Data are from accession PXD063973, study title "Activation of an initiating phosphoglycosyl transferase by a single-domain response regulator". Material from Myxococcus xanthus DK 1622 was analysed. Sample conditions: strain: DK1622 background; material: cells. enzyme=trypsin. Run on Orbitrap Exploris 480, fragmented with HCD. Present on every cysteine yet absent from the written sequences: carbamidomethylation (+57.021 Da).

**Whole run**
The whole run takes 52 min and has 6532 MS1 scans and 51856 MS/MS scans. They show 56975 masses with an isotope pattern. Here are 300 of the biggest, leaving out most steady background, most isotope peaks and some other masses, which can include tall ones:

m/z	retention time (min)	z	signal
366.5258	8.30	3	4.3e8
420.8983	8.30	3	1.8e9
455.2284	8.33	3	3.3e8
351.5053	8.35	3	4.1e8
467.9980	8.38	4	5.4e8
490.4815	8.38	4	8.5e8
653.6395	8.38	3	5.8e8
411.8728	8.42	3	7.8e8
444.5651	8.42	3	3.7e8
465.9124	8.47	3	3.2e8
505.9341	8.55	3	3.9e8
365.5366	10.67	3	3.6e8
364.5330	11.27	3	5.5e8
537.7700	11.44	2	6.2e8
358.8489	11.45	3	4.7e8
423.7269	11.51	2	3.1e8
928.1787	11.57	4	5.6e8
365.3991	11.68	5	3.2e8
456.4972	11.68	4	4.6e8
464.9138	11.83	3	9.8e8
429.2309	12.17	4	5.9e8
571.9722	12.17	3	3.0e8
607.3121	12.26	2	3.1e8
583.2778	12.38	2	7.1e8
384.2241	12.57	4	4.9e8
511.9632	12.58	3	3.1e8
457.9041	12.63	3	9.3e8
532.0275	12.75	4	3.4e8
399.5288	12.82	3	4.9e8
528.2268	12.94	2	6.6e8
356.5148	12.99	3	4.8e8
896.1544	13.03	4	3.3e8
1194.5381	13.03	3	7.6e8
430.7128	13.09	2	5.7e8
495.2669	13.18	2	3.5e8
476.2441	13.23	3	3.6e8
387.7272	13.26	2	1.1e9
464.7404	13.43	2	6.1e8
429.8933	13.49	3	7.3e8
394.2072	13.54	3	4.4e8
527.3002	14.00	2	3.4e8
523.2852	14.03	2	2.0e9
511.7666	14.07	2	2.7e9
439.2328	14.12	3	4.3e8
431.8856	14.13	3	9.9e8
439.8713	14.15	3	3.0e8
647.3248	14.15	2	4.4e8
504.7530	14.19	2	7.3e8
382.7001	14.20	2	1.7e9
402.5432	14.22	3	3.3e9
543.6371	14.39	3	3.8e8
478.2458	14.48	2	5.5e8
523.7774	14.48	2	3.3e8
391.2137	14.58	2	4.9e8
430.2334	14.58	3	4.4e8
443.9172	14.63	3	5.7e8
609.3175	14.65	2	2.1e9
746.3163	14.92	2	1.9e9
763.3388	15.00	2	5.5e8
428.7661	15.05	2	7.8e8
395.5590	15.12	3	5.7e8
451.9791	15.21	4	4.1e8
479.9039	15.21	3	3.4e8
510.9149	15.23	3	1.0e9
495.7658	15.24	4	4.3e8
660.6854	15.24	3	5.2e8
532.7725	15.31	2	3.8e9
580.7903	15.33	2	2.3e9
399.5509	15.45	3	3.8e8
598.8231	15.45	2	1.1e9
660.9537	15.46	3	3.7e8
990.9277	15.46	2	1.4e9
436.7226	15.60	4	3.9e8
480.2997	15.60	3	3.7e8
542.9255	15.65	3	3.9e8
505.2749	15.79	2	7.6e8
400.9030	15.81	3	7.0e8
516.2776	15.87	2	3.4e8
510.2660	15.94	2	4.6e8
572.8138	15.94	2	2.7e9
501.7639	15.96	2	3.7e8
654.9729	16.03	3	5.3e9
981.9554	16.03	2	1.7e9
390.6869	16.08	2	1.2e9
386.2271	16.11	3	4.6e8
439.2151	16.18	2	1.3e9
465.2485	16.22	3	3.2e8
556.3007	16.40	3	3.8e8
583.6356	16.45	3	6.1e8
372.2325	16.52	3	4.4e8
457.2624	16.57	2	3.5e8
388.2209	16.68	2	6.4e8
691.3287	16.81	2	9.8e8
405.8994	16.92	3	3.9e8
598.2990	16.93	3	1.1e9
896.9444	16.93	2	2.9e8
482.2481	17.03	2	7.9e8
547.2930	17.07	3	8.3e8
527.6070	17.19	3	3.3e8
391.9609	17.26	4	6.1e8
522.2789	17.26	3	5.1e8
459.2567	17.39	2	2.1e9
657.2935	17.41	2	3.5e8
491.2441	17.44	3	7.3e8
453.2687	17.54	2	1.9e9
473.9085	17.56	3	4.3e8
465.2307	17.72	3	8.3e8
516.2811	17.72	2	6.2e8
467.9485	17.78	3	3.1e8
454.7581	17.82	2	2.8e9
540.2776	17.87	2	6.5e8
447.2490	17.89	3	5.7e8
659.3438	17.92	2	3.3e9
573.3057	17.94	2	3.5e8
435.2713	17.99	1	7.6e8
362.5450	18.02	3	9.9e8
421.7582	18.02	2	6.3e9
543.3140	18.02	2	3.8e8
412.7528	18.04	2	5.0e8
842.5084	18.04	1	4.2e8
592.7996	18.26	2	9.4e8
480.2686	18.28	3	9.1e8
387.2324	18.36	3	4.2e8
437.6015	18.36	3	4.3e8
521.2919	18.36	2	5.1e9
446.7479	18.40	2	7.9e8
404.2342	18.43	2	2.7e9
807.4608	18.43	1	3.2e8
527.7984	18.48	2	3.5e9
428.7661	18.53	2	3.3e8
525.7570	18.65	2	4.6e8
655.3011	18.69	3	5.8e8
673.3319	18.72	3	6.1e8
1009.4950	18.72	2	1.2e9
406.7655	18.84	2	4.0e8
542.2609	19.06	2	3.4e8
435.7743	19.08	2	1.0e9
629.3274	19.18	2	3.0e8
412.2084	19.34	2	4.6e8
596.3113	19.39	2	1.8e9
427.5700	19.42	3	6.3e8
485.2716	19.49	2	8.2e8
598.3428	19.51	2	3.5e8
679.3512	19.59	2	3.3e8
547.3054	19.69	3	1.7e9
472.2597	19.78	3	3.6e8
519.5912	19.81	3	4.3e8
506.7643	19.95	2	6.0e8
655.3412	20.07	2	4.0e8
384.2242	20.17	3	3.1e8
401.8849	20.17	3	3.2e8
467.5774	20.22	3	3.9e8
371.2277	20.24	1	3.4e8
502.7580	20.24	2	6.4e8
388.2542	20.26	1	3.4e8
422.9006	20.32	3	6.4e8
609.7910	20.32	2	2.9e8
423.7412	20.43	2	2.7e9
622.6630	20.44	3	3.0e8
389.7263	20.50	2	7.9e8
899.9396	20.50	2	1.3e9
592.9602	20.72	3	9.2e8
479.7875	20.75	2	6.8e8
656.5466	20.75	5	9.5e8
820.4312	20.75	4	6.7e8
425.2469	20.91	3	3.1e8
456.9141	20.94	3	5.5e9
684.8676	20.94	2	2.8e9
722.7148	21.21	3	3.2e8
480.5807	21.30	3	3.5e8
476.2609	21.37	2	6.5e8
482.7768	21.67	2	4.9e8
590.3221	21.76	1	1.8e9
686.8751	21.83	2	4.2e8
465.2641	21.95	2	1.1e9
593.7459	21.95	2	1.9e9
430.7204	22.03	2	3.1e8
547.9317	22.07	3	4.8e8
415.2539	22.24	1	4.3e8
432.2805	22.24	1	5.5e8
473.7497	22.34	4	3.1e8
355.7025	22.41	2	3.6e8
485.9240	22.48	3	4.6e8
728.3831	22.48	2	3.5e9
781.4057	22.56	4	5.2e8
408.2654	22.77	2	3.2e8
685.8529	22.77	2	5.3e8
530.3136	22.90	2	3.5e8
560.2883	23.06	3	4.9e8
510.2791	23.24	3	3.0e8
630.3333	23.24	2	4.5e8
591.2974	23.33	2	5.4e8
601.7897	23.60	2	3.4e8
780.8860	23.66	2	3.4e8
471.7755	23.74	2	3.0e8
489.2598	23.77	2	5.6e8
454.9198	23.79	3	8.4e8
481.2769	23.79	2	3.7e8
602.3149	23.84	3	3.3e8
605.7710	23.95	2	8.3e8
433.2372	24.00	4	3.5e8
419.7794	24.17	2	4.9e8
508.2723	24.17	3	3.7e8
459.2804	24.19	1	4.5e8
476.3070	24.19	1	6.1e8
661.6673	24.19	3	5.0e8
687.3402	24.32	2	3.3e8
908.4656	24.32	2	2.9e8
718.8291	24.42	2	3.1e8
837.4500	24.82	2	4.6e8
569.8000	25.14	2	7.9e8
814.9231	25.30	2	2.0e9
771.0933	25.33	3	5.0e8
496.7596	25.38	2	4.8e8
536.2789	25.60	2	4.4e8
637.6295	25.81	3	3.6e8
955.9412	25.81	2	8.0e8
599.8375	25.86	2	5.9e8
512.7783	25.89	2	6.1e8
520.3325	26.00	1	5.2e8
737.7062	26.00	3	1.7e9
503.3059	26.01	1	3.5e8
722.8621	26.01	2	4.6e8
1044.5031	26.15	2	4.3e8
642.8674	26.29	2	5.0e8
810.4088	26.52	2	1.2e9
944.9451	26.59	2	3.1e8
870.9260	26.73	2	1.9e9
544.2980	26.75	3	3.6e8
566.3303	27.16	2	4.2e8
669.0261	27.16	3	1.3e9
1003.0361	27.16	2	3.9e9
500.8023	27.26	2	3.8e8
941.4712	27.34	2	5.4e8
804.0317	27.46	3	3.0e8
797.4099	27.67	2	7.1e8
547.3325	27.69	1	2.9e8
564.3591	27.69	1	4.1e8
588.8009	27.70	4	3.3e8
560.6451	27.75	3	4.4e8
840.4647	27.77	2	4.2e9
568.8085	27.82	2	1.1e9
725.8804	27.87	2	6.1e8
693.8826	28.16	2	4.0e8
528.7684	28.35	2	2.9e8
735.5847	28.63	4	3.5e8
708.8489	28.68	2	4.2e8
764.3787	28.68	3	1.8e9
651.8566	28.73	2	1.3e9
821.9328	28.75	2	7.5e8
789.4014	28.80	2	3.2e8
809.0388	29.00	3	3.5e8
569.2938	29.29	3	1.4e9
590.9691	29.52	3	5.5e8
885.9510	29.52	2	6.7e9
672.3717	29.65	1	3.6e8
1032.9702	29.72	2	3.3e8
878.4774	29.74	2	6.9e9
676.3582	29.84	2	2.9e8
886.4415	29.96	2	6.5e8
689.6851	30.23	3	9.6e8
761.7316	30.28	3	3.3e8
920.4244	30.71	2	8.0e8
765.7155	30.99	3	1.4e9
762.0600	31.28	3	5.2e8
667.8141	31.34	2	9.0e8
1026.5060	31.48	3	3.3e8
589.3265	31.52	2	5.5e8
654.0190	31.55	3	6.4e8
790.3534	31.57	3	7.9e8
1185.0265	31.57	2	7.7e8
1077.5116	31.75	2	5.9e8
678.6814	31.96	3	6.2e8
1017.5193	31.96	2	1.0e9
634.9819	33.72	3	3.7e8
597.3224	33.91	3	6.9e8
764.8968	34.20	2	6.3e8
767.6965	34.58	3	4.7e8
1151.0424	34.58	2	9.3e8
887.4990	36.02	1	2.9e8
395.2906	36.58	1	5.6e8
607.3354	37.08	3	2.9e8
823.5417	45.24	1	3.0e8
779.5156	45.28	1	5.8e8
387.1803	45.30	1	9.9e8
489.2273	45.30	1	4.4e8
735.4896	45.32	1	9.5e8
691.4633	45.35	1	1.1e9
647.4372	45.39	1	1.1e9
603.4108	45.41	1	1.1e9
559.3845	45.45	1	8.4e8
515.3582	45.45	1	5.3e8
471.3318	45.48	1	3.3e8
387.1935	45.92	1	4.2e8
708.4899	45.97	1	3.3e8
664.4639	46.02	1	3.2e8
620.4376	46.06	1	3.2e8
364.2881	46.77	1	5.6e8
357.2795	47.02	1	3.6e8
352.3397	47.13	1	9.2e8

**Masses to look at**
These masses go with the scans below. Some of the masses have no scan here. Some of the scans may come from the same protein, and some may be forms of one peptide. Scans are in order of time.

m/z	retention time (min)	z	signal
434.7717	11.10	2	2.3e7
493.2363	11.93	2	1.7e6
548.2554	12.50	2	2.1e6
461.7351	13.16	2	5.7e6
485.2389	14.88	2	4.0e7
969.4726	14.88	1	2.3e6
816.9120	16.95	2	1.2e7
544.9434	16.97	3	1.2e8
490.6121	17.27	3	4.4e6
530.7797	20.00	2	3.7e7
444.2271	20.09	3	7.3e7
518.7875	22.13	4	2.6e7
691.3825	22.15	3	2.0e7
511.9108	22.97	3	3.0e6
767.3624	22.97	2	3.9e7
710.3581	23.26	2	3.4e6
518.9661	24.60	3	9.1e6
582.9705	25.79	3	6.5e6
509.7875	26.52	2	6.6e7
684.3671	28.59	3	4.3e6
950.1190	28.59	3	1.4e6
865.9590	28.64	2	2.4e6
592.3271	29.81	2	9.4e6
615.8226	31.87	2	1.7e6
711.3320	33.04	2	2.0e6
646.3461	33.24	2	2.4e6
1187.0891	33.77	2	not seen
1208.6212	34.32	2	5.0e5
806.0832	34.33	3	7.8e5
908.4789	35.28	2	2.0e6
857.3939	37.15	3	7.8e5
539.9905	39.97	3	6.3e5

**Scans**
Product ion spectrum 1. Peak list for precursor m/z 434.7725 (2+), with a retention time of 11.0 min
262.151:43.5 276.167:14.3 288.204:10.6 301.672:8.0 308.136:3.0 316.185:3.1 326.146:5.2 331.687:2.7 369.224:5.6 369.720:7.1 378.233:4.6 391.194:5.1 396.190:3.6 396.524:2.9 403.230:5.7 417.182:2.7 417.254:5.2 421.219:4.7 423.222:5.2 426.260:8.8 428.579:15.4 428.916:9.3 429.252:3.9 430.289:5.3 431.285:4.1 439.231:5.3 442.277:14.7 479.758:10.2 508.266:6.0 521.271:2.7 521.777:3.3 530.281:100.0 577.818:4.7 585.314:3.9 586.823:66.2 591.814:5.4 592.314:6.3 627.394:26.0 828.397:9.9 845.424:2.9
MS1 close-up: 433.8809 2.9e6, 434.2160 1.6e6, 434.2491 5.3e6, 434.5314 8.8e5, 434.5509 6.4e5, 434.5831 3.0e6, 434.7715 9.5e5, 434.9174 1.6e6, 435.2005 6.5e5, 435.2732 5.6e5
Suggested sequence: LQGKPGIR
P(correct): 0.95
Lower-ranked matches: -
Fragment annotation: 627.394 y6, 442.277 y4, 288.204 y2, 426.260 parent-NH3++, 369.720 y7-NH3++, 378.233 y7++

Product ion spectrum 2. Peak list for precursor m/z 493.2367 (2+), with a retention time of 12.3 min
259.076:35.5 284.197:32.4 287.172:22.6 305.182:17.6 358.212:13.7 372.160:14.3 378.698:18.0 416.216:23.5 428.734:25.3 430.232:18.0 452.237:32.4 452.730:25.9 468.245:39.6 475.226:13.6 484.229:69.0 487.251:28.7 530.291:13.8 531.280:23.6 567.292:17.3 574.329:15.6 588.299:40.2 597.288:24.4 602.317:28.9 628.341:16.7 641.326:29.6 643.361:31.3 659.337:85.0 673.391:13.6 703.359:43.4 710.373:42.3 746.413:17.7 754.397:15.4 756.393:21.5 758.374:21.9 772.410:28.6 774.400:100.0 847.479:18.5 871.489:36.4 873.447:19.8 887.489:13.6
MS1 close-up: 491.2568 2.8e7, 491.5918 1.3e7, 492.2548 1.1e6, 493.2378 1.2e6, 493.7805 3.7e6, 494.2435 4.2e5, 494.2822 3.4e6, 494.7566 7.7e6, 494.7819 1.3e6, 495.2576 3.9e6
Suggested sequence: QM[+15.9949]LEYGTK
P(correct): 0.99
Lower-ranked matches: -
Fragment annotation: 484.229 parent-H2O++, 710.373 y6, 468.245 y4, 259.076 b2-NH3, 597.288 y5, 287.172 y3-H2O, 305.182 y3, 372.160 b3-NH3

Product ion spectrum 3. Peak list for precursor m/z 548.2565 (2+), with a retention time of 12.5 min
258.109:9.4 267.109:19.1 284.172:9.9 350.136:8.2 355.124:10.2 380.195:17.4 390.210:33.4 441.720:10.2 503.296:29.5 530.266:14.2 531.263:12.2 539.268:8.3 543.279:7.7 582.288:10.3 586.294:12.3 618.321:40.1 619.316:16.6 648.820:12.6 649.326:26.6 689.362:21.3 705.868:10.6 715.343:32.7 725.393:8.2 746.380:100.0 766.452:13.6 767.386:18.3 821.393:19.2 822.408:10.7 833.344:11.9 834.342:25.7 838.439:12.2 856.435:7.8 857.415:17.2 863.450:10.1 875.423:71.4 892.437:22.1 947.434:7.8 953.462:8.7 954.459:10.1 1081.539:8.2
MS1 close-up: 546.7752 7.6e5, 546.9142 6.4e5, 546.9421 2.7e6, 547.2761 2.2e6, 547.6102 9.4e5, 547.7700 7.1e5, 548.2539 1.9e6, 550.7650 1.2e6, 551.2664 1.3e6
Suggested sequence: GYEGADLSQR
P(correct): 0.99
Lower-ranked matches: -
Fragment annotation: 746.380 y7, 875.423 y8, 618.321 y5, 390.210 y3, 503.296 y4, 689.362 y6, 857.415 y8-H2O, 258.109 internal-EGA, 350.136 b3

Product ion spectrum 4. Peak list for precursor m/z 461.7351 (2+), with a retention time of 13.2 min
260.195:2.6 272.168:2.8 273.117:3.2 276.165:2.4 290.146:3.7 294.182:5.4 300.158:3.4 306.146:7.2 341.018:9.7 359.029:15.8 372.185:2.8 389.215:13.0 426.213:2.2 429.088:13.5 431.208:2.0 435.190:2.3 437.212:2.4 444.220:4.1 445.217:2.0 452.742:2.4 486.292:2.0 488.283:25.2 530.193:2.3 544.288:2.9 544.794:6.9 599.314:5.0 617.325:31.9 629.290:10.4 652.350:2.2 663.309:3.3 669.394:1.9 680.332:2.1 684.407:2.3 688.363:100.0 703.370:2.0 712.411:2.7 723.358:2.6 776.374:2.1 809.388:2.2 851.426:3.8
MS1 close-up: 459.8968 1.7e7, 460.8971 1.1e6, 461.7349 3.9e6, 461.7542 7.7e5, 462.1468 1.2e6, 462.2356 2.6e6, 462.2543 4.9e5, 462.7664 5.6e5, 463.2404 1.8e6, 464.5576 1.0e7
Suggested sequence: AYAEVVDR
P(correct): 0.99
Lower-ranked matches: -
Fragment annotation: 688.363 y6, 617.325 y5, 488.283 y4, 389.215 y3, 306.146 b3, 599.314 y5-H2O, 851.426 y7, 290.146 y2, 300.158 y5-H2O++, 273.117 y2-NH3, 372.185 y3-NH3, 435.190 b4, 426.213 y7++

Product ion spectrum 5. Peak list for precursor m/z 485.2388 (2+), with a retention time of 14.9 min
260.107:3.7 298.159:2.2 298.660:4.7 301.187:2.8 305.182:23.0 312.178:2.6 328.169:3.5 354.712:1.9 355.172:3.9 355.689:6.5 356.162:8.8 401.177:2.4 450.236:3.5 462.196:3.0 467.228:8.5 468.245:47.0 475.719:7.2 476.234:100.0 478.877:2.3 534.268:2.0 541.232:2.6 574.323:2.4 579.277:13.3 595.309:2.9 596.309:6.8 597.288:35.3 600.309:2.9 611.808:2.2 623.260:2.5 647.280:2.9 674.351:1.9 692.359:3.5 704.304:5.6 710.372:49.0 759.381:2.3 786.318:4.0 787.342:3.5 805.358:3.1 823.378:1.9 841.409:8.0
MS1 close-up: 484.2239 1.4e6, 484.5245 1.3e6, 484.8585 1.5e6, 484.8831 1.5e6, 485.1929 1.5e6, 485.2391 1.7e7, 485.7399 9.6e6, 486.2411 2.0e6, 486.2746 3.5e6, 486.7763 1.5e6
Relative to scan 2, this peptide measures about 16.00 Da lighter. Shared peaks include that scan's y3, y4, y5 and y6.
Suggested sequence: QMLEYGTK
P(correct): 0.99
Lower-ranked matches: -
Fragment annotation: 476.234 parent-H2O++, 710.372 y6, 468.245 y4, 597.288 y5, 305.182 y3, 579.277 y5-H2O, 356.162 b3-NH3, 841.409 y7, 355.689 y6++, 704.304 b6-H2O, 260.107 b2, 692.359 y6-H2O, 450.236 y4-H2O, 805.358 b7-H2O, 647.280 b5-H2O

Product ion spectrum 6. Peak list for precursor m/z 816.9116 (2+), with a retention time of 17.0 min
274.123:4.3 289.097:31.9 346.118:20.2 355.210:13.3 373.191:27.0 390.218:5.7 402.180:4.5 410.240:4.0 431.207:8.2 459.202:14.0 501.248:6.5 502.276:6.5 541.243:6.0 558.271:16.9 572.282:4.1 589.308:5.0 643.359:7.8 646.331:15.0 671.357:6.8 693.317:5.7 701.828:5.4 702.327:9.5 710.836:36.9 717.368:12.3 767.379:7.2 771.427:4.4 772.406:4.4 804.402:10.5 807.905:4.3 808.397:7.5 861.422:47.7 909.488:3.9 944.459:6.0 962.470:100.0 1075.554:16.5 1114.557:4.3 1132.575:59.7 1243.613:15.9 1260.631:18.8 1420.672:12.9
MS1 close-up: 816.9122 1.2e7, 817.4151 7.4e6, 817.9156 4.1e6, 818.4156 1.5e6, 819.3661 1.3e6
Suggested sequence: VLCQGITGSAGSFHAK
P(correct): 0.99
Lower-ranked matches: -
Fragment annotation: 962.470 y10, 1132.575 y12, 861.422 y9, 710.836 y14++, 289.097 internal-CQ, 373.191 b3, 346.118 internal-CQG, 1260.631 y13, 558.271 b5, 1075.554 y11, 1243.613 y13-NH3, 646.331 y6, 459.202 internal-LCQG, 355.210 y3, 1420.672 y14, 717.368 y7, 804.402 y8, 702.327 y14-NH3++, 643.359 a6, 808.397 parent-NH3++, 767.379 y15++, 671.357 b6, 502.276 y4, 501.248 b4, 541.243 b5-NH3, 944.459 y10-H2O, 701.828 y14-H2O++, 589.308 y5, 402.180 internal-LCQ, 772.406 b7, 1114.557 y12-H2O, 274.123 internal-LC, 807.905 parent-H2O++, 572.282 y5-NH3

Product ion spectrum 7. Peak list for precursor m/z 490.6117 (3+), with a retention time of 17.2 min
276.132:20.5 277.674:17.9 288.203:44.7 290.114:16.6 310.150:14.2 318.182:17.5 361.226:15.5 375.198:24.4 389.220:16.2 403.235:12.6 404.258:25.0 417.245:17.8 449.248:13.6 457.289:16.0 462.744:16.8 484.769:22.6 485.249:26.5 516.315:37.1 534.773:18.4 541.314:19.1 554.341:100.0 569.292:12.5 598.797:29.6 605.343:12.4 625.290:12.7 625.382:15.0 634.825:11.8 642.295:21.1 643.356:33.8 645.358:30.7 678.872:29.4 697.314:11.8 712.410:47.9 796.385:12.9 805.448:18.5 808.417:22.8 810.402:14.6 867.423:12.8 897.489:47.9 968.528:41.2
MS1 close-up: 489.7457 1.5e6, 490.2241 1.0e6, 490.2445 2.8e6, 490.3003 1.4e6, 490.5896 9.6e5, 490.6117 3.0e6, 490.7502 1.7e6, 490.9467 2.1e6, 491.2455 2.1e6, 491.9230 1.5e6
Suggested sequence: IAGFIAGQSAPPGKR
P(correct): 0.99
Lower-ranked matches: -
Fragment annotation: 554.341 y5, 897.489 y9, 712.410 y7, 968.528 y10, 643.356 y13++, 678.872 y14++, 484.769 y10++, 541.314 y11++, 277.674 y5++, 318.182 internal-GFI, 389.220 b4, 457.289 y4, 361.226 a4, 625.382 y6, 449.248 y9++

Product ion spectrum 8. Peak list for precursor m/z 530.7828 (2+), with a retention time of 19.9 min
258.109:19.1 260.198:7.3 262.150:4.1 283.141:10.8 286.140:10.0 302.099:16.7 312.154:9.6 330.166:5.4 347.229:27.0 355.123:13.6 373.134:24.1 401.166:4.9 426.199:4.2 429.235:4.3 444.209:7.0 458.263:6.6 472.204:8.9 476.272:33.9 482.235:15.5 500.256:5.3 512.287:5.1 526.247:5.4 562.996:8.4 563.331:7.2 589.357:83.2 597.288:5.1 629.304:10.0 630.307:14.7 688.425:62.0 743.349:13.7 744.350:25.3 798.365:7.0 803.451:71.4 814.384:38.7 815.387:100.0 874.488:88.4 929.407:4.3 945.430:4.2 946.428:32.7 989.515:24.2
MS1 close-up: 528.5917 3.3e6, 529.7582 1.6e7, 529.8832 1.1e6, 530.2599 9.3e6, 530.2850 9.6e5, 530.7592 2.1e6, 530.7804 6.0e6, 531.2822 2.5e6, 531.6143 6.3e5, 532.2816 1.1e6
Suggested sequence: ADADVIESIK
P(correct): 0.45
Lower-ranked matches: ADADVLESIK (prob. 0.45)
Fragment annotation for the first candidate: 874.488 y8, 589.357 y5, 803.451 y7, 688.425 y6, 476.272 y4, 347.229 y3, 989.515 y9, 373.134 b4, 258.109 b3, 302.099 internal-DAD, 355.123 b4-H2O, 286.140 internal-ADV, 312.154 internal-IES-H2O, 472.204 b5, 260.198 y2, 444.209 a5, 458.263 y4-H2O, 330.166 internal-IES, 401.166 internal-DADV, 429.235 y8-NH3++

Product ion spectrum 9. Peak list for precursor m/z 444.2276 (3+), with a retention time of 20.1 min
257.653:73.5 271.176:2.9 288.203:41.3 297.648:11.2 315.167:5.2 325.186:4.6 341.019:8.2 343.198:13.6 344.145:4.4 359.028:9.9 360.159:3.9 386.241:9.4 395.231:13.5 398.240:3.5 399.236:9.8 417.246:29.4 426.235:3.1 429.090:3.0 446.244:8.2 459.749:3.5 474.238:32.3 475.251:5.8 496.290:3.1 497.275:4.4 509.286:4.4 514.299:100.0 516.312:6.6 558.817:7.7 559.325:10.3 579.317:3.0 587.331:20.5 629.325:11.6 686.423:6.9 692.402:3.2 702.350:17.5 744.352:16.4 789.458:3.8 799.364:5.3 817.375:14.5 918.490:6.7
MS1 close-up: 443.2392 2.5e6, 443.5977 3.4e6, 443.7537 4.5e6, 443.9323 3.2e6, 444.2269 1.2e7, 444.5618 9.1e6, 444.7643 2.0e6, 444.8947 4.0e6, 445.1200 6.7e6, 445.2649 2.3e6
Suggested sequence: not identified

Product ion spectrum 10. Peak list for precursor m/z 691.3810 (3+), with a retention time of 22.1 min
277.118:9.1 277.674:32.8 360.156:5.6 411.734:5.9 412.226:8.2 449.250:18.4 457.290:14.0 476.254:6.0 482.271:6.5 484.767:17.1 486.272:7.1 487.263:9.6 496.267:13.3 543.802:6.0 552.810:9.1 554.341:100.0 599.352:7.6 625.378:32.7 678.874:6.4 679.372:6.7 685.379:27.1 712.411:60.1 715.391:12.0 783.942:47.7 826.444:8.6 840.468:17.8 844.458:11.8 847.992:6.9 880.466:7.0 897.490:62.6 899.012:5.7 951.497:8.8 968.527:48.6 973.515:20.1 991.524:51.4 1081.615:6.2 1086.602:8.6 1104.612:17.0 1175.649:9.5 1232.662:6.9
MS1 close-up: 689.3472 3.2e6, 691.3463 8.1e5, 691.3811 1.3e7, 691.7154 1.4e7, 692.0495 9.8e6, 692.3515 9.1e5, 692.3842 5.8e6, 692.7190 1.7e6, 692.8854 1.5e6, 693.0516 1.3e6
Against scan 7, the neutral mass is about 602.31 Da heavier. The peaks in common include that scan's y5++, y6, y7, y9, y9++, y10, y10++ and y14++. Moved by the same mass: scan 7's b4 to 991.524 (b9 here).
Suggested sequence: EFTKPIAGFIAGQSAPPGKR
P(correct): 0.99
Lower-ranked matches: -
Fragment annotation: 554.341 y5, 897.490 y9, 712.411 y7, 991.524 b9, 968.527 y10, 783.942 y16++, 277.674 y5++, 625.378 y6, 685.379 parent-H2O+++, 973.515 b9-H2O, 449.250 y9++, 840.468 y8, 484.767 y10++, 1104.612 b10, 457.290 y4, 496.267 b9++, 844.458 b8, 487.263 b9-H2O++, 1175.649 b11, 277.118 b2, 552.810 b10++, 951.497 y10-NH3, 1086.602 b10-H2O, 826.444 b8-H2O, 412.226 y8-NH3++, 599.352 internal-PIAGFI, 486.272 internal-PIAGF, 880.466 y9-NH3, 1232.662 b12, 847.992 y17++, 679.372 y14++ isotope, 678.874 y14++, 1081.615 y11, 476.254 y10-NH3++, 543.802 b10-H2O++, 411.734 y8-H2O++, 360.156 b3-H2O

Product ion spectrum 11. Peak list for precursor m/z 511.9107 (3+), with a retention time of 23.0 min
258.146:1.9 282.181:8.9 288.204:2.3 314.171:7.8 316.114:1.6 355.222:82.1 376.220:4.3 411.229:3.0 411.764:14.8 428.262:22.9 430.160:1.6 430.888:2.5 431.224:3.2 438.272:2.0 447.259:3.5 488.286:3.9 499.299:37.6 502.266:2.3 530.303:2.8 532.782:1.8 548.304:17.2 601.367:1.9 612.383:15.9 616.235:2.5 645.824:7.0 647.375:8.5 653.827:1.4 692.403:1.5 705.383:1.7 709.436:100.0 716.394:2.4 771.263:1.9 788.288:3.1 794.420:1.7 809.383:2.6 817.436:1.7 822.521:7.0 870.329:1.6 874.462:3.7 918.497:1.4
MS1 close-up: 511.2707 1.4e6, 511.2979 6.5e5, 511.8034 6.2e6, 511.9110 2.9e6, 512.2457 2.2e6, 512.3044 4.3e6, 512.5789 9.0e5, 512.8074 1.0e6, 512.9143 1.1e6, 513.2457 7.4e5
Suggested sequence: DAENWGDVVTATQK
P(correct): 0.90
Lower-ranked matches: -
Fragment annotation: 548.304 y5, 647.375 y6, 376.220 y3, 447.259 y4, 788.288 b7, 530.303 y5-H2O, 616.235 b5, 258.146 y2-NH3, 771.263 b7-NH3, 430.160 b4, 316.114 b3, 870.329 b8-NH3, 918.497 y9

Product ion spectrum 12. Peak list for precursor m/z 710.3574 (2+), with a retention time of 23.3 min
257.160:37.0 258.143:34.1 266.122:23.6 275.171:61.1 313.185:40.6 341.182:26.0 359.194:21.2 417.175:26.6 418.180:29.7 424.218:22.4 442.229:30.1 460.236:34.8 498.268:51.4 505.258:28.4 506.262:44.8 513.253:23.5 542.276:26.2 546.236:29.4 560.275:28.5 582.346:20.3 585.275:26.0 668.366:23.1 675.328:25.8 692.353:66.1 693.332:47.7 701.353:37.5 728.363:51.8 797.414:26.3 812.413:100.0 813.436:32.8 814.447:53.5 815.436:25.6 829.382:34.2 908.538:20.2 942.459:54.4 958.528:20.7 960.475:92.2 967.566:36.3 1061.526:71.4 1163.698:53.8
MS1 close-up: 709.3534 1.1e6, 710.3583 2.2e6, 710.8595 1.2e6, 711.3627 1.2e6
Suggested sequence: SGTLTYEAVHQLT
P(correct): 0.90
Lower-ranked matches: -
Fragment annotation: 960.475 y8, 1061.526 y9, 942.459 y8-H2O, 498.268 y4, 701.353 parent-H2O++, 460.236 b5, 442.229 b5-H2O, 797.414 y7, 585.275 b11-H2O++, 341.182 b4-H2O, 668.366 y6, 359.194 b4

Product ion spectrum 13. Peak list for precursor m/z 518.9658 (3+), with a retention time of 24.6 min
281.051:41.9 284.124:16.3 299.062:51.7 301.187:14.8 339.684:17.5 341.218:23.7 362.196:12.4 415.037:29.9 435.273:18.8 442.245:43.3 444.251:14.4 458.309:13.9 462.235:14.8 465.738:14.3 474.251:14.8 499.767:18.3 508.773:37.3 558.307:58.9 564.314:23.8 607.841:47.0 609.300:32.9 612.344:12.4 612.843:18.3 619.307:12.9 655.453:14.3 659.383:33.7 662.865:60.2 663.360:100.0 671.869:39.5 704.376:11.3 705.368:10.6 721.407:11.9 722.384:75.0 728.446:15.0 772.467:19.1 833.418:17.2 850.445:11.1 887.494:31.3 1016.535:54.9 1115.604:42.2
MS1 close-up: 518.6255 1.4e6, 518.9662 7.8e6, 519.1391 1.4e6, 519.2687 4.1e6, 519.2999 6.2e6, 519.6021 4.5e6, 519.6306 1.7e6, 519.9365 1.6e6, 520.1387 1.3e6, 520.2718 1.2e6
Suggested sequence: LVQVVEDINELKR
P(correct): 0.99
Lower-ranked matches: -
Fragment annotation: 663.360 y11-NH3++, 662.865 y11-H2O++, 558.307 y9++, 1016.535 y8, 607.841 y10++, 1115.604 y9, 671.869 y11++, 508.773 y8++, 659.383 y5, 887.494 y7, 341.218 b3, 772.467 y6, 499.767 y8-H2O++, 444.251 y7++, 721.407 y12++
Likely interfering peptide: FGKEFPQGTELFR/3 at m/z 519.27, with 435.273 y3, 462.235 b4, 564.314 y4, 609.300 b5, 722.384 y6, 850.445 y7

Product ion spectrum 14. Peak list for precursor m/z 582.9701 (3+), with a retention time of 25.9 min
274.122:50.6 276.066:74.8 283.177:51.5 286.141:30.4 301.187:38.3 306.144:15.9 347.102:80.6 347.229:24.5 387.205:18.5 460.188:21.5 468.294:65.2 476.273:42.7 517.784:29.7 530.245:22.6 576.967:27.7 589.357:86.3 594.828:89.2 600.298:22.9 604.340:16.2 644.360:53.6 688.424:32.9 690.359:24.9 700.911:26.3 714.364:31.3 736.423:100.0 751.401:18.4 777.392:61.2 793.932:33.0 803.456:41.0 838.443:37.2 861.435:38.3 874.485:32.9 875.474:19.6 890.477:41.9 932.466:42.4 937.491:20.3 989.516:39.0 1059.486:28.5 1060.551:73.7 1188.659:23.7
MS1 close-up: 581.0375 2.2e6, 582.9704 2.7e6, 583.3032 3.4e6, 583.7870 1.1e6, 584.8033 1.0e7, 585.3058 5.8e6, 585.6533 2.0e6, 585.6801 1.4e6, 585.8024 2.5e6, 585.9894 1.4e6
Suggested sequence: CDALVKADADVIESIK
P(correct): 0.50
Lower-ranked matches: CDALVKADADVLESIK (prob. 0.50)
Fragment annotation for the first candidate: 736.423 y14++, 594.828 y11++, 589.357 y5, 347.102 b3, 276.066 b2, 1060.551 y10, 644.360 y12++, 476.273 y4, 803.456 y7, 989.516 y9, 793.932 y15++, 874.485 y8, 688.424 y6, 286.141 internal-ADV, 1059.486 b10, 576.967 parent-H2O+++, 700.911 y13++, 347.229 y3, 1188.659 y11, 530.245 b10++, 460.188 b4

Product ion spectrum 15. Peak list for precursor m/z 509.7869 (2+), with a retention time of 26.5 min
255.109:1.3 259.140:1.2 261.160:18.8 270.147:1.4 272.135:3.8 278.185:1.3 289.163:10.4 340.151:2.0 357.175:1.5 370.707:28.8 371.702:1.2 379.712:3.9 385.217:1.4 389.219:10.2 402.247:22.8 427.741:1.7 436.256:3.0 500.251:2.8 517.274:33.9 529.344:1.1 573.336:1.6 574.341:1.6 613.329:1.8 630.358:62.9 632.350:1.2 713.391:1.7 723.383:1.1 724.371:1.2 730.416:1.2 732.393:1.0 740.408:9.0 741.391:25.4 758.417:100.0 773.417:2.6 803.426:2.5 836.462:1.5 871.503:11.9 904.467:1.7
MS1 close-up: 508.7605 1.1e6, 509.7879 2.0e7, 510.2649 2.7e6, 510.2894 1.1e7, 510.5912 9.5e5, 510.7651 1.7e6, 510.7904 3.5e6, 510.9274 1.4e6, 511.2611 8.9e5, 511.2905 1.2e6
Suggested sequence: FLQLDLNR
P(correct): 0.99
Lower-ranked matches: -
Fragment annotation: 758.417 y6, 630.358 y5, 517.274 y4, 370.707 y6-H2O++, 741.391 y6-NH3, 402.247 y3, 261.160 b2, 871.503 y7, 289.163 y2, 389.219 b3, 740.408 y6-H2O, 379.712 y6++, 272.135 y2-NH3, 436.256 y7++, 500.251 y4-NH3, 613.329 y5-NH3, 713.391 b6-NH3, 427.741 y7-NH3++, 357.175 internal-QLD, 385.217 y3-NH3, 730.416 b6, 259.140 y4++

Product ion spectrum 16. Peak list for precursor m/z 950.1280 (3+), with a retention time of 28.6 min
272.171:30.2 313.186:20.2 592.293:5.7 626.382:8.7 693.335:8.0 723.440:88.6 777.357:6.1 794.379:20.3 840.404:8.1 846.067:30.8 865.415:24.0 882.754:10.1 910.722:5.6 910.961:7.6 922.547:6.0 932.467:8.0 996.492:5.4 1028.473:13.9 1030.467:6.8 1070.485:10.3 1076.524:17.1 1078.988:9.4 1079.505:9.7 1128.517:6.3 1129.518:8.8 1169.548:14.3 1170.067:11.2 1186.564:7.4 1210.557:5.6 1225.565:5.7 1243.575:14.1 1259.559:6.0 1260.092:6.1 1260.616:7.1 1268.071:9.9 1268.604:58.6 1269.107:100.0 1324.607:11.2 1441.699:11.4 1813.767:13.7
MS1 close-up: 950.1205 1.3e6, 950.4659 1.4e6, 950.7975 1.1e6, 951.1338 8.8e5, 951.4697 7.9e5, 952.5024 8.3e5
Suggested sequence: LAQPTWCECYANFKEQVPPPLTAK
P(correct): 0.90
Lower-ranked matches: -
Fragment annotation: 1269.107 y21++ isotope, 723.440 y7, 1268.604 y21++, 846.067 y21+++, 313.186 b3, 1076.524 y18++, 1169.548 y19++, 626.382 y6, 1260.092 y21-NH3++, 996.492 y17++

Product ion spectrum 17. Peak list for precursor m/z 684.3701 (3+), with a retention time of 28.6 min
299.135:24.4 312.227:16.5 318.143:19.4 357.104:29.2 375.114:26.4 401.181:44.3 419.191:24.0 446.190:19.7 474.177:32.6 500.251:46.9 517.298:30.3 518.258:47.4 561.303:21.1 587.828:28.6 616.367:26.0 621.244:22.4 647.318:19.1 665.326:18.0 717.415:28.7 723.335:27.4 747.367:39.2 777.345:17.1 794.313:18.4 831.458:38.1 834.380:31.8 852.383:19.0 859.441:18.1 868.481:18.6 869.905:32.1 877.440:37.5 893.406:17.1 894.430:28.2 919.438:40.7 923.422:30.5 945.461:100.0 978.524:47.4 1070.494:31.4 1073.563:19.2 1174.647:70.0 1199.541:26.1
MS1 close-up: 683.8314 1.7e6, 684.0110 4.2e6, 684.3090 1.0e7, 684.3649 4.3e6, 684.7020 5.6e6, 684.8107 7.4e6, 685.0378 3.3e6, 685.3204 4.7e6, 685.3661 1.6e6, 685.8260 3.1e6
Suggested sequence: GGTTFEGKVPVFNTVAEAVK
P(correct): 0.90
Lower-ranked matches: -
Fragment annotation: 1174.647 y11, 978.524 y9, 831.458 y8, 877.440 b9, 517.298 y5, 717.415 y7, 587.828 y11++, 616.367 y6, 299.135 b4-H2O, 1073.563 b11
Likely interfering peptide: VAEFAEFNWEK/2 at m/z 685.32, with 518.258 b5, 852.383 y6, 923.422 y7, 1070.494 y8, 1199.541 y9

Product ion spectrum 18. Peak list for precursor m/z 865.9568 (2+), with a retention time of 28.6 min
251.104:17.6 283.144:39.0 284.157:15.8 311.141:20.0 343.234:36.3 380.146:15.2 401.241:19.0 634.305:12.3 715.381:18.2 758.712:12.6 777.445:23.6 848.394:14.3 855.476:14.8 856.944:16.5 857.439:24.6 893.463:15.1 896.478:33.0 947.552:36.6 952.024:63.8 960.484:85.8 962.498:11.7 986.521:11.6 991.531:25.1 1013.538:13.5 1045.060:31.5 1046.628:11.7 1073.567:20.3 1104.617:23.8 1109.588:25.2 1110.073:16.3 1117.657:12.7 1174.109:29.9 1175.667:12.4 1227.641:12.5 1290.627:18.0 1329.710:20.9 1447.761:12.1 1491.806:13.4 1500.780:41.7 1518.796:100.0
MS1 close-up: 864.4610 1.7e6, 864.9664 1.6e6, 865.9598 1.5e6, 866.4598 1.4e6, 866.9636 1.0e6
Against scan 10, the neutral mass is about 341.22 Da lighter. Recurring here: that scan's b9, b10 and b11. Shifted by that mass: scan 10's y6 to 284.157 (y3 here).
Suggested sequence: EFTKPIAGFIAGQSAPP
P(correct): 0.80
Lower-ranked matches: -
Fragment annotation: 1518.796 b15, 1500.780 b15-H2O, 991.531 b9, 857.439 parent-NH3++, 1104.617 b10, 715.381 b14-H2O++, 856.944 parent-H2O++, 284.157 y3, 1175.667 b11, 1447.761 b14

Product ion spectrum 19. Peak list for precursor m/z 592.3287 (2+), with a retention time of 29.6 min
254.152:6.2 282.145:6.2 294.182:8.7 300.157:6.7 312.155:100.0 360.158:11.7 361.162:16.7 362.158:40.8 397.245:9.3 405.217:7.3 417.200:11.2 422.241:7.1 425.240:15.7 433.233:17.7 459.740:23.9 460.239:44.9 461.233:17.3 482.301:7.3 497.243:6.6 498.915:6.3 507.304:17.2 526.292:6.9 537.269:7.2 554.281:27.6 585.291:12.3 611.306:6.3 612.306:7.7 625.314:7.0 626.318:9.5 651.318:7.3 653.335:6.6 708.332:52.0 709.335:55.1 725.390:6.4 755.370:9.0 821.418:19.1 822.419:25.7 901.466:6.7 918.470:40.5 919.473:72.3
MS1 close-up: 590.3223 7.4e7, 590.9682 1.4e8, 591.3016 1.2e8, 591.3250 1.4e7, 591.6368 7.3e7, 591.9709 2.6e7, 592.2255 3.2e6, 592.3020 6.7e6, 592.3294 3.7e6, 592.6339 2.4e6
Suggested sequence: unknown
Part of the spectrum fits: EAVPVDLEPLGNDQFK/3 at m/z 590.97, with 294.182 y2, 300.157 b3, 422.241 y3, 537.269 y4, 611.306 b6, 708.332 y6, 821.418 y7, 918.470 y8

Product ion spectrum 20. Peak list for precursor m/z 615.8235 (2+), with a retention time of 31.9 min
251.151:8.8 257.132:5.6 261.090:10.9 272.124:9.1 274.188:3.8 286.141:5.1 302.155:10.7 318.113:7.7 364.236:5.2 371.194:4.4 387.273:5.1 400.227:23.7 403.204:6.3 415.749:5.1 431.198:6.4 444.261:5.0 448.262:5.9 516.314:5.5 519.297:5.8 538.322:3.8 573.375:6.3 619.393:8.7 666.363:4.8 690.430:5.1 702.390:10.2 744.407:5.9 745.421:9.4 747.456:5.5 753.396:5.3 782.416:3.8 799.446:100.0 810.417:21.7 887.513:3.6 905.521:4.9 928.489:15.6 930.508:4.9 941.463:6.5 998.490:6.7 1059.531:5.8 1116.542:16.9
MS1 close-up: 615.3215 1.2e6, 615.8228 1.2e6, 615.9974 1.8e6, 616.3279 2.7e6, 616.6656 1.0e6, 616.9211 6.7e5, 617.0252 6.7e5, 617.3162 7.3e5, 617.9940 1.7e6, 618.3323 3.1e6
Suggested sequence: LGMEPWELVR with an M+1 precursor
P(correct): 0.99
Lower-ranked matches: -
Fragment annotation: 799.446 y6, 400.227 y6++, 1116.542 y9, 928.489 y7, 261.090 internal-ME, 302.155 b3, 702.390 y5, 318.113 internal-GME, 431.198 b4, 403.204 a4, 1059.531 y8, 516.314 y4, 387.273 y3, 782.416 y6-NH3, 274.188 y2

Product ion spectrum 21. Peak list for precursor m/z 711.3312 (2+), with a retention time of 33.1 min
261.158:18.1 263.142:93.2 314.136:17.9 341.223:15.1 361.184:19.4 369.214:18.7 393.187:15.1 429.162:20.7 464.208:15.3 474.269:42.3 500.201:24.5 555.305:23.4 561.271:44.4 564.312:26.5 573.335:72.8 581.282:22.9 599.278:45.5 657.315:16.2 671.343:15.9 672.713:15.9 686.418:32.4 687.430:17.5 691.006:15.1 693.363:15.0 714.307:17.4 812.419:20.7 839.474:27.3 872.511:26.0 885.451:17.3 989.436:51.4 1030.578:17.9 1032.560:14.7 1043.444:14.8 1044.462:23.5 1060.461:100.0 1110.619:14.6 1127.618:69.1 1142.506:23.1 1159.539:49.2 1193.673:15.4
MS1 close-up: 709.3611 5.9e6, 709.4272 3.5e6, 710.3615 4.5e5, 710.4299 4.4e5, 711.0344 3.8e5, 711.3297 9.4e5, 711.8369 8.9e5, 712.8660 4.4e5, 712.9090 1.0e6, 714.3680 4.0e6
Suggested sequence: LFNADPDTDAVIM
P(correct): 0.70
Lower-ranked matches: -
Fragment annotation: 1060.461 b10, 263.142 y2, 989.436 b9, 1159.539 b11, 561.271 b5, 500.201 internal-PDTDA, 1142.506 b11-NH3, 429.162 internal-DPDT, 261.158 b2, 314.136 internal-PDT, 1043.444 b10-NH3

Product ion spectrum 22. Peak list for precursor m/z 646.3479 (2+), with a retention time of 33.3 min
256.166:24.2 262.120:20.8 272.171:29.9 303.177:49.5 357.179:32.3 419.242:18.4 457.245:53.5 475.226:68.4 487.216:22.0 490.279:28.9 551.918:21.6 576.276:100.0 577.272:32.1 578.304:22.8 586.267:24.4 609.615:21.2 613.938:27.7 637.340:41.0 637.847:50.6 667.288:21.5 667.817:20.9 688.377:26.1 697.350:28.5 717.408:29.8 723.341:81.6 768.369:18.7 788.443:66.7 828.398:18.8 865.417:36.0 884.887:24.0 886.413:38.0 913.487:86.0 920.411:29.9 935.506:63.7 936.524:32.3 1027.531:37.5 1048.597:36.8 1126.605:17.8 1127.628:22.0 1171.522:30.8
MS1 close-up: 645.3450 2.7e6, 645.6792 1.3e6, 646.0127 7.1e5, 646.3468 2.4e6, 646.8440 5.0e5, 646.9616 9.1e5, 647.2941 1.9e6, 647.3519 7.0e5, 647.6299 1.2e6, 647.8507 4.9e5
Suggested sequence: QDLFANIAFPR
P(correct): 0.90
Lower-ranked matches: -
Fragment annotation: 788.443 y7, 935.506 y8, 637.847 parent-H2O++ isotope, 637.340 parent-H2O++, 1048.597 y9, 357.179 b3, 272.171 y2, 717.408 y6, 490.279 y4, 487.216 b4-NH3, 419.242 y3

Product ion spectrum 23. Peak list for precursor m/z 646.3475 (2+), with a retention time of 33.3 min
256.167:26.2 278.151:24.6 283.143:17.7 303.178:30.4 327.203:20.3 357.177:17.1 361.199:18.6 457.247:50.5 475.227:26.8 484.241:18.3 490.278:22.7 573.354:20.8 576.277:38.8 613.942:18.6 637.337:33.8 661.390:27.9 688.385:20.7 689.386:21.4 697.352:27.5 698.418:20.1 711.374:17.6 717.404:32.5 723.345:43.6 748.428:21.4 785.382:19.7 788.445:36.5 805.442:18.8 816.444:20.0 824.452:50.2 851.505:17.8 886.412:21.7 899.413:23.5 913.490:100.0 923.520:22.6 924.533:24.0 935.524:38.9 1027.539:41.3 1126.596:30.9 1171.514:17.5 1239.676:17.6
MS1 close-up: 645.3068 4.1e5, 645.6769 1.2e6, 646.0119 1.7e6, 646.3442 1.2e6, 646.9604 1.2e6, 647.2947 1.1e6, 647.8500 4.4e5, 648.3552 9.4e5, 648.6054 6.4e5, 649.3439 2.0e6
The same precursor as scan 22 and at about the same time. Shared peaks include that scan's b3, y4, y6, y7 and y8.
Suggested sequence: QDLFANIAFPR
P(correct): 0.65
Lower-ranked matches: -
Fragment annotation: 935.524 y8, 788.445 y7, 637.337 parent-H2O++, 717.404 y6, 490.278 y4, 785.382 b7-NH3, 357.177 b3

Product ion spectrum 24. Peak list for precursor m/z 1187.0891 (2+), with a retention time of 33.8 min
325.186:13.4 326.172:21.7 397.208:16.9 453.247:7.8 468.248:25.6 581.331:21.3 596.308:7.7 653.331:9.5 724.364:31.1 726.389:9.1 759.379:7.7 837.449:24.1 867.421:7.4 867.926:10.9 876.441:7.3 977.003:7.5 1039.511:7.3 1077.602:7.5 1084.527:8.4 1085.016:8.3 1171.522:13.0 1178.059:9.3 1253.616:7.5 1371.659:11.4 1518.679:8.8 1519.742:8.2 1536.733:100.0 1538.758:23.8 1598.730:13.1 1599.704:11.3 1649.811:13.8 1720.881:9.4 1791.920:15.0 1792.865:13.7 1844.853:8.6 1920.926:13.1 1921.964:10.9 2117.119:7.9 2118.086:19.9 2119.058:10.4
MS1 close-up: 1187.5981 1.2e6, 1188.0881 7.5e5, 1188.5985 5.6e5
Suggested sequence: GAQPVEAAIPFEHTTSGLNSVTF
P(correct): 0.90
Lower-ranked matches: -
Fragment annotation: 1536.733 y14, 724.364 b8, 468.248 internal-PVEAA, 837.449 b9, 326.172 internal-PVE, 581.331 internal-PVEAAI, 397.208 internal-PVEA, 1791.920 y17, 1649.811 y15, 325.186 internal-QPV, 1920.926 b19, 653.331 b7, 1720.881 y16, 453.247 b5

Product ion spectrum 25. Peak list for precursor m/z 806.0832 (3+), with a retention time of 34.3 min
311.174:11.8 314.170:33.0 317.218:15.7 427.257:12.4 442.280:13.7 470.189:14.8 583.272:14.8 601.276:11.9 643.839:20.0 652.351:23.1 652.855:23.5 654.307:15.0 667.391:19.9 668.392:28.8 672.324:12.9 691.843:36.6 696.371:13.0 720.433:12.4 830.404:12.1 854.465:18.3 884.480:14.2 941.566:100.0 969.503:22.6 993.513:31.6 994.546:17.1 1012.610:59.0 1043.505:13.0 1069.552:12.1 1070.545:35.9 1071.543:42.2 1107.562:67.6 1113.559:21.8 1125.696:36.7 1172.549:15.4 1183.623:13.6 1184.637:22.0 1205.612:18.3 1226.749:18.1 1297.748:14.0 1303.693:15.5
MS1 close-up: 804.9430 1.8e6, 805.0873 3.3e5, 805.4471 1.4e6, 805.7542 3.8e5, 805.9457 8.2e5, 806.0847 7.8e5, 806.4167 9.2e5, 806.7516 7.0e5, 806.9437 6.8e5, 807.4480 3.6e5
Suggested sequence: GLGQSTAVGIGGDPVNGTDFVDVLK
P(correct): 0.60
Lower-ranked matches: -
Fragment annotation: 1107.562 y10, 314.170 internal-VDV, 993.513 y9, 652.855 y12++ isotope, 652.351 y12++, 1113.559 b13, 643.839 y12-NH3++, 1303.693 y12, 884.480 b10, 696.371 b8-H2O, 427.257 internal-VDVL, 720.433 y6, 311.174 internal-PVN

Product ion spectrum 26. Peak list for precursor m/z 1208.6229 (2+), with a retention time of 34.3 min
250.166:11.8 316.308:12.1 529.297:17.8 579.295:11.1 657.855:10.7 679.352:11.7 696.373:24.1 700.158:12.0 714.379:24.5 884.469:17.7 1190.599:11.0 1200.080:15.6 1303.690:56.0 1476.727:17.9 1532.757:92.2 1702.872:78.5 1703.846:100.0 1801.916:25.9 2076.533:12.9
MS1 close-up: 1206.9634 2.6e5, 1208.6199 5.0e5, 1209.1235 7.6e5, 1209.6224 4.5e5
Suggested sequence: GLGQSTAVGIGGDPVNGTDFVDVLK
P(correct): 0.60
Lower-ranked matches: -
Fragment annotation: 1532.757 y15, 1702.872 y17, 1303.690 y12, 1801.916 y18, 714.379 b8, 696.373 b8-H2O, 884.469 b10

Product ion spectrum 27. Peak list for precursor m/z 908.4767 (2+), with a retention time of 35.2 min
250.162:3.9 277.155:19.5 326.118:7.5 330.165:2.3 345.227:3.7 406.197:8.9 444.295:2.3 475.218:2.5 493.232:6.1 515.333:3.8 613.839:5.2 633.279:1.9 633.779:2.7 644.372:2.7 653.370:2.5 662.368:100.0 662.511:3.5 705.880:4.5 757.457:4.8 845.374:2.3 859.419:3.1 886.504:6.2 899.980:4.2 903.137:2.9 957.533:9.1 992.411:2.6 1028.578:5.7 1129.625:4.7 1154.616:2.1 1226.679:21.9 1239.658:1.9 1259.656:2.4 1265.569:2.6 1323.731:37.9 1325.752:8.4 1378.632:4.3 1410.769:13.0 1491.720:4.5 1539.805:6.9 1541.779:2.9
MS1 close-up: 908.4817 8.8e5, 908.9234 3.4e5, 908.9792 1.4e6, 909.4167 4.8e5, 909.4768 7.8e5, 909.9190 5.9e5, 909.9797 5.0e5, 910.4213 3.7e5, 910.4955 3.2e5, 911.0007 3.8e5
Suggested sequence: YLESPPTAAELEAVLGR
P(correct): 0.99
Lower-ranked matches: -
Fragment annotation: 662.368 y13++, 1323.731 y13, 1226.679 y12, 277.155 b2, 1410.769 y14, 957.533 y9, 406.197 b3, 1539.805 y15, 886.504 y8, 493.232 b4, 1028.578 y10, 613.839 y12++, 757.457 y7, 1129.625 y11, 705.880 y14++, 899.980 parent-NH3++, 515.333 y5, 345.227 y3, 859.419 b8, 644.372 y6, 653.370 y13-H2O++, 475.218 b4-H2O, 444.295 y4, 330.165 internal-LES

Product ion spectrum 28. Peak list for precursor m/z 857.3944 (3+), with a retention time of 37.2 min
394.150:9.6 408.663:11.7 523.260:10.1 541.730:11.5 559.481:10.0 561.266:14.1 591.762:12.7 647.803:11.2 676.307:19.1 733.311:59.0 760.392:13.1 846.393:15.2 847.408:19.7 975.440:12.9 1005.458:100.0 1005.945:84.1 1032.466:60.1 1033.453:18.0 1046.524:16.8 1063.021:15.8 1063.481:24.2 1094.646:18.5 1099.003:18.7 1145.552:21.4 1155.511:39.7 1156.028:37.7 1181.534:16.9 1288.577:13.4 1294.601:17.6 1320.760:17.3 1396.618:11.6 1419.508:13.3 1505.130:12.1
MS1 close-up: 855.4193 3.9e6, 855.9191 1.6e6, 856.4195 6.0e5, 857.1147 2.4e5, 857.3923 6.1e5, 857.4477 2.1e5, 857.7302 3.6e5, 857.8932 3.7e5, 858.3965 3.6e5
Suggested sequence: LFNADPDTDAVIMIGEIGGDAEER + a sodium ion in place of a proton (+21.982 Da) (site open)
P(correct): 0.40
Lower-ranked matches: -
Fragment annotation: 1005.458 y19++, 1032.466 y10, 733.311 y7, 1155.511 y22++, 1145.552 y11, 1294.601 b12, 846.393 y8, 561.266 b5, 975.440 y9

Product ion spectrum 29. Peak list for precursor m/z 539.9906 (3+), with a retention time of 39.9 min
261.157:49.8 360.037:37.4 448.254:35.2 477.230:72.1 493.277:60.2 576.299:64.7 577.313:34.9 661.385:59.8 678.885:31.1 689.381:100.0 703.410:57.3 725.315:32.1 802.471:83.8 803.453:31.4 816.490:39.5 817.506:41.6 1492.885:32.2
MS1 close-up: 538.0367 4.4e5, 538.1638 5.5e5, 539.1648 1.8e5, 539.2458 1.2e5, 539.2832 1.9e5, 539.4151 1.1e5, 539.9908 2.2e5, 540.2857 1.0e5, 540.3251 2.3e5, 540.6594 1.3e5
Suggested sequence: none found

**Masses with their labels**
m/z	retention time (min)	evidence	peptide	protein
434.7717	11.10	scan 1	LQGKPGIR	sucD
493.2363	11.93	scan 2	QM[+15.9949]LEYGTK	sucD
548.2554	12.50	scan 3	GYEGADLSQR	PEGA domain-containing protein (Q1D0E3)
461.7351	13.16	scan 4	AYAEVVDR	Lipoprotein (Q1D2R6)
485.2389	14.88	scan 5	QMLEYGTK	sucD
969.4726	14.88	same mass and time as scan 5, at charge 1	QMLEYGTK	sucD
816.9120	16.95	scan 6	VLCQGITGSAGSFHAK	sucD
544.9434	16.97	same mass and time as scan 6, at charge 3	VLCQGITGSAGSFHAK	sucD
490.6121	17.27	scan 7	IAGFIAGQSAPPGKR	sucD
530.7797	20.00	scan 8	ADADVIESIK (I or L uncertain)	Lipoprotein (Q1D2R6)
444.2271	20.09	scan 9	unlabelled	-
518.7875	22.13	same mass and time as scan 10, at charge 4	EFTKPIAGFIAGQSAPPGKR	sucD
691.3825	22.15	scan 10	EFTKPIAGFIAGQSAPPGKR	sucD
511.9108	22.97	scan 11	DAENWGDVVTATQK	Lipoprotein (Q1D2R6)
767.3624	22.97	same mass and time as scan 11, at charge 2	DAENWGDVVTATQK	Lipoprotein (Q1D2R6)
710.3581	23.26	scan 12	SGTLTYEAVHQLT	sucD
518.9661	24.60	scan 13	LVQVVEDINELKR	divIVA
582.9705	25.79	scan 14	CDALVKADADVIESIK (I or L uncertain)	Lipoprotein (Q1D2R6)
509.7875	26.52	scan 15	FLQLDLNR	Lipoprotein (Q1D2R6)
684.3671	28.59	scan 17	GGTTFEGKVPVFNTVAEAVK	sucD
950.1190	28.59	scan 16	LAQPTWCECYANFKEQVPPPLTAK	Lipoprotein (Q1D2R6)
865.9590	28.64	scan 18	EFTKPIAGFIAGQSAPP (uncertain)	sucD, if the peptide is right
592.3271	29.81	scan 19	unlabelled	-
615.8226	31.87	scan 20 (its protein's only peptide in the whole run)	LGMEPWELVR with an M+1 precursor	Arsenate reductase (Q1D7P4) (rests on one peptide)
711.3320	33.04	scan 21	LFNADPDTDAVIM (uncertain)	sucD, if the peptide is right
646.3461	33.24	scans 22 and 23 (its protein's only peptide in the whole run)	QDLFANIAFPR	Toluene tolerance protein (Q1CY82) (rests on one peptide)
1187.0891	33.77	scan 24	GAQPVEAAIPFEHTTSGLNSVTF	Lipoprotein (Q1D2R6)
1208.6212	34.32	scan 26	GLGQSTAVGIGGDPVNGTDFVDVLK (uncertain)	sucD, if the peptide is right
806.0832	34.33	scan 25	GLGQSTAVGIGGDPVNGTDFVDVLK (uncertain)	sucD, if the peptide is right
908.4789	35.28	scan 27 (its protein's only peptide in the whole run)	YLESPPTAAELEAVLGR	Arsenate reductase (Q1D7P4) (rests on one peptide)
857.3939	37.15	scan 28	LFNADPDTDAVIMIGEIGGDAEER, carrying a sodium ion in place of a proton (+21.982 Da) at an undetermined site (only a guess)	sucD, if the peptide is right
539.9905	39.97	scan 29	unlabelled	-

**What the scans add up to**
- Scans 1, 2, 5, 6, 7, 10, 12 and 17: 7 peptides of Succinate--CoA ligase [ADP-forming] subunit alpha (sucD, Q1D6I8). These scans cover residues 11-34, 44-63, 113-120, 157-169 and 228-247 of its 299 residues. Scans 18, 21, 25, 26 and 28 may belong here too.
- Scans 4, 8, 11, 14, 15, 16 and 24: 7 peptides of Lipoprotein (MXAN_4900, Q1D2R6). These scans cover residues 138-160, 174-197, 270-277, 297-304, 321-336 and 356-369 of its 397 residues.
- Scans 20 and 27: 2 peptides of Arsenate reductase (MXAN_3126, Q1D7P4). These scans cover residues 31-57 of its 125 residues.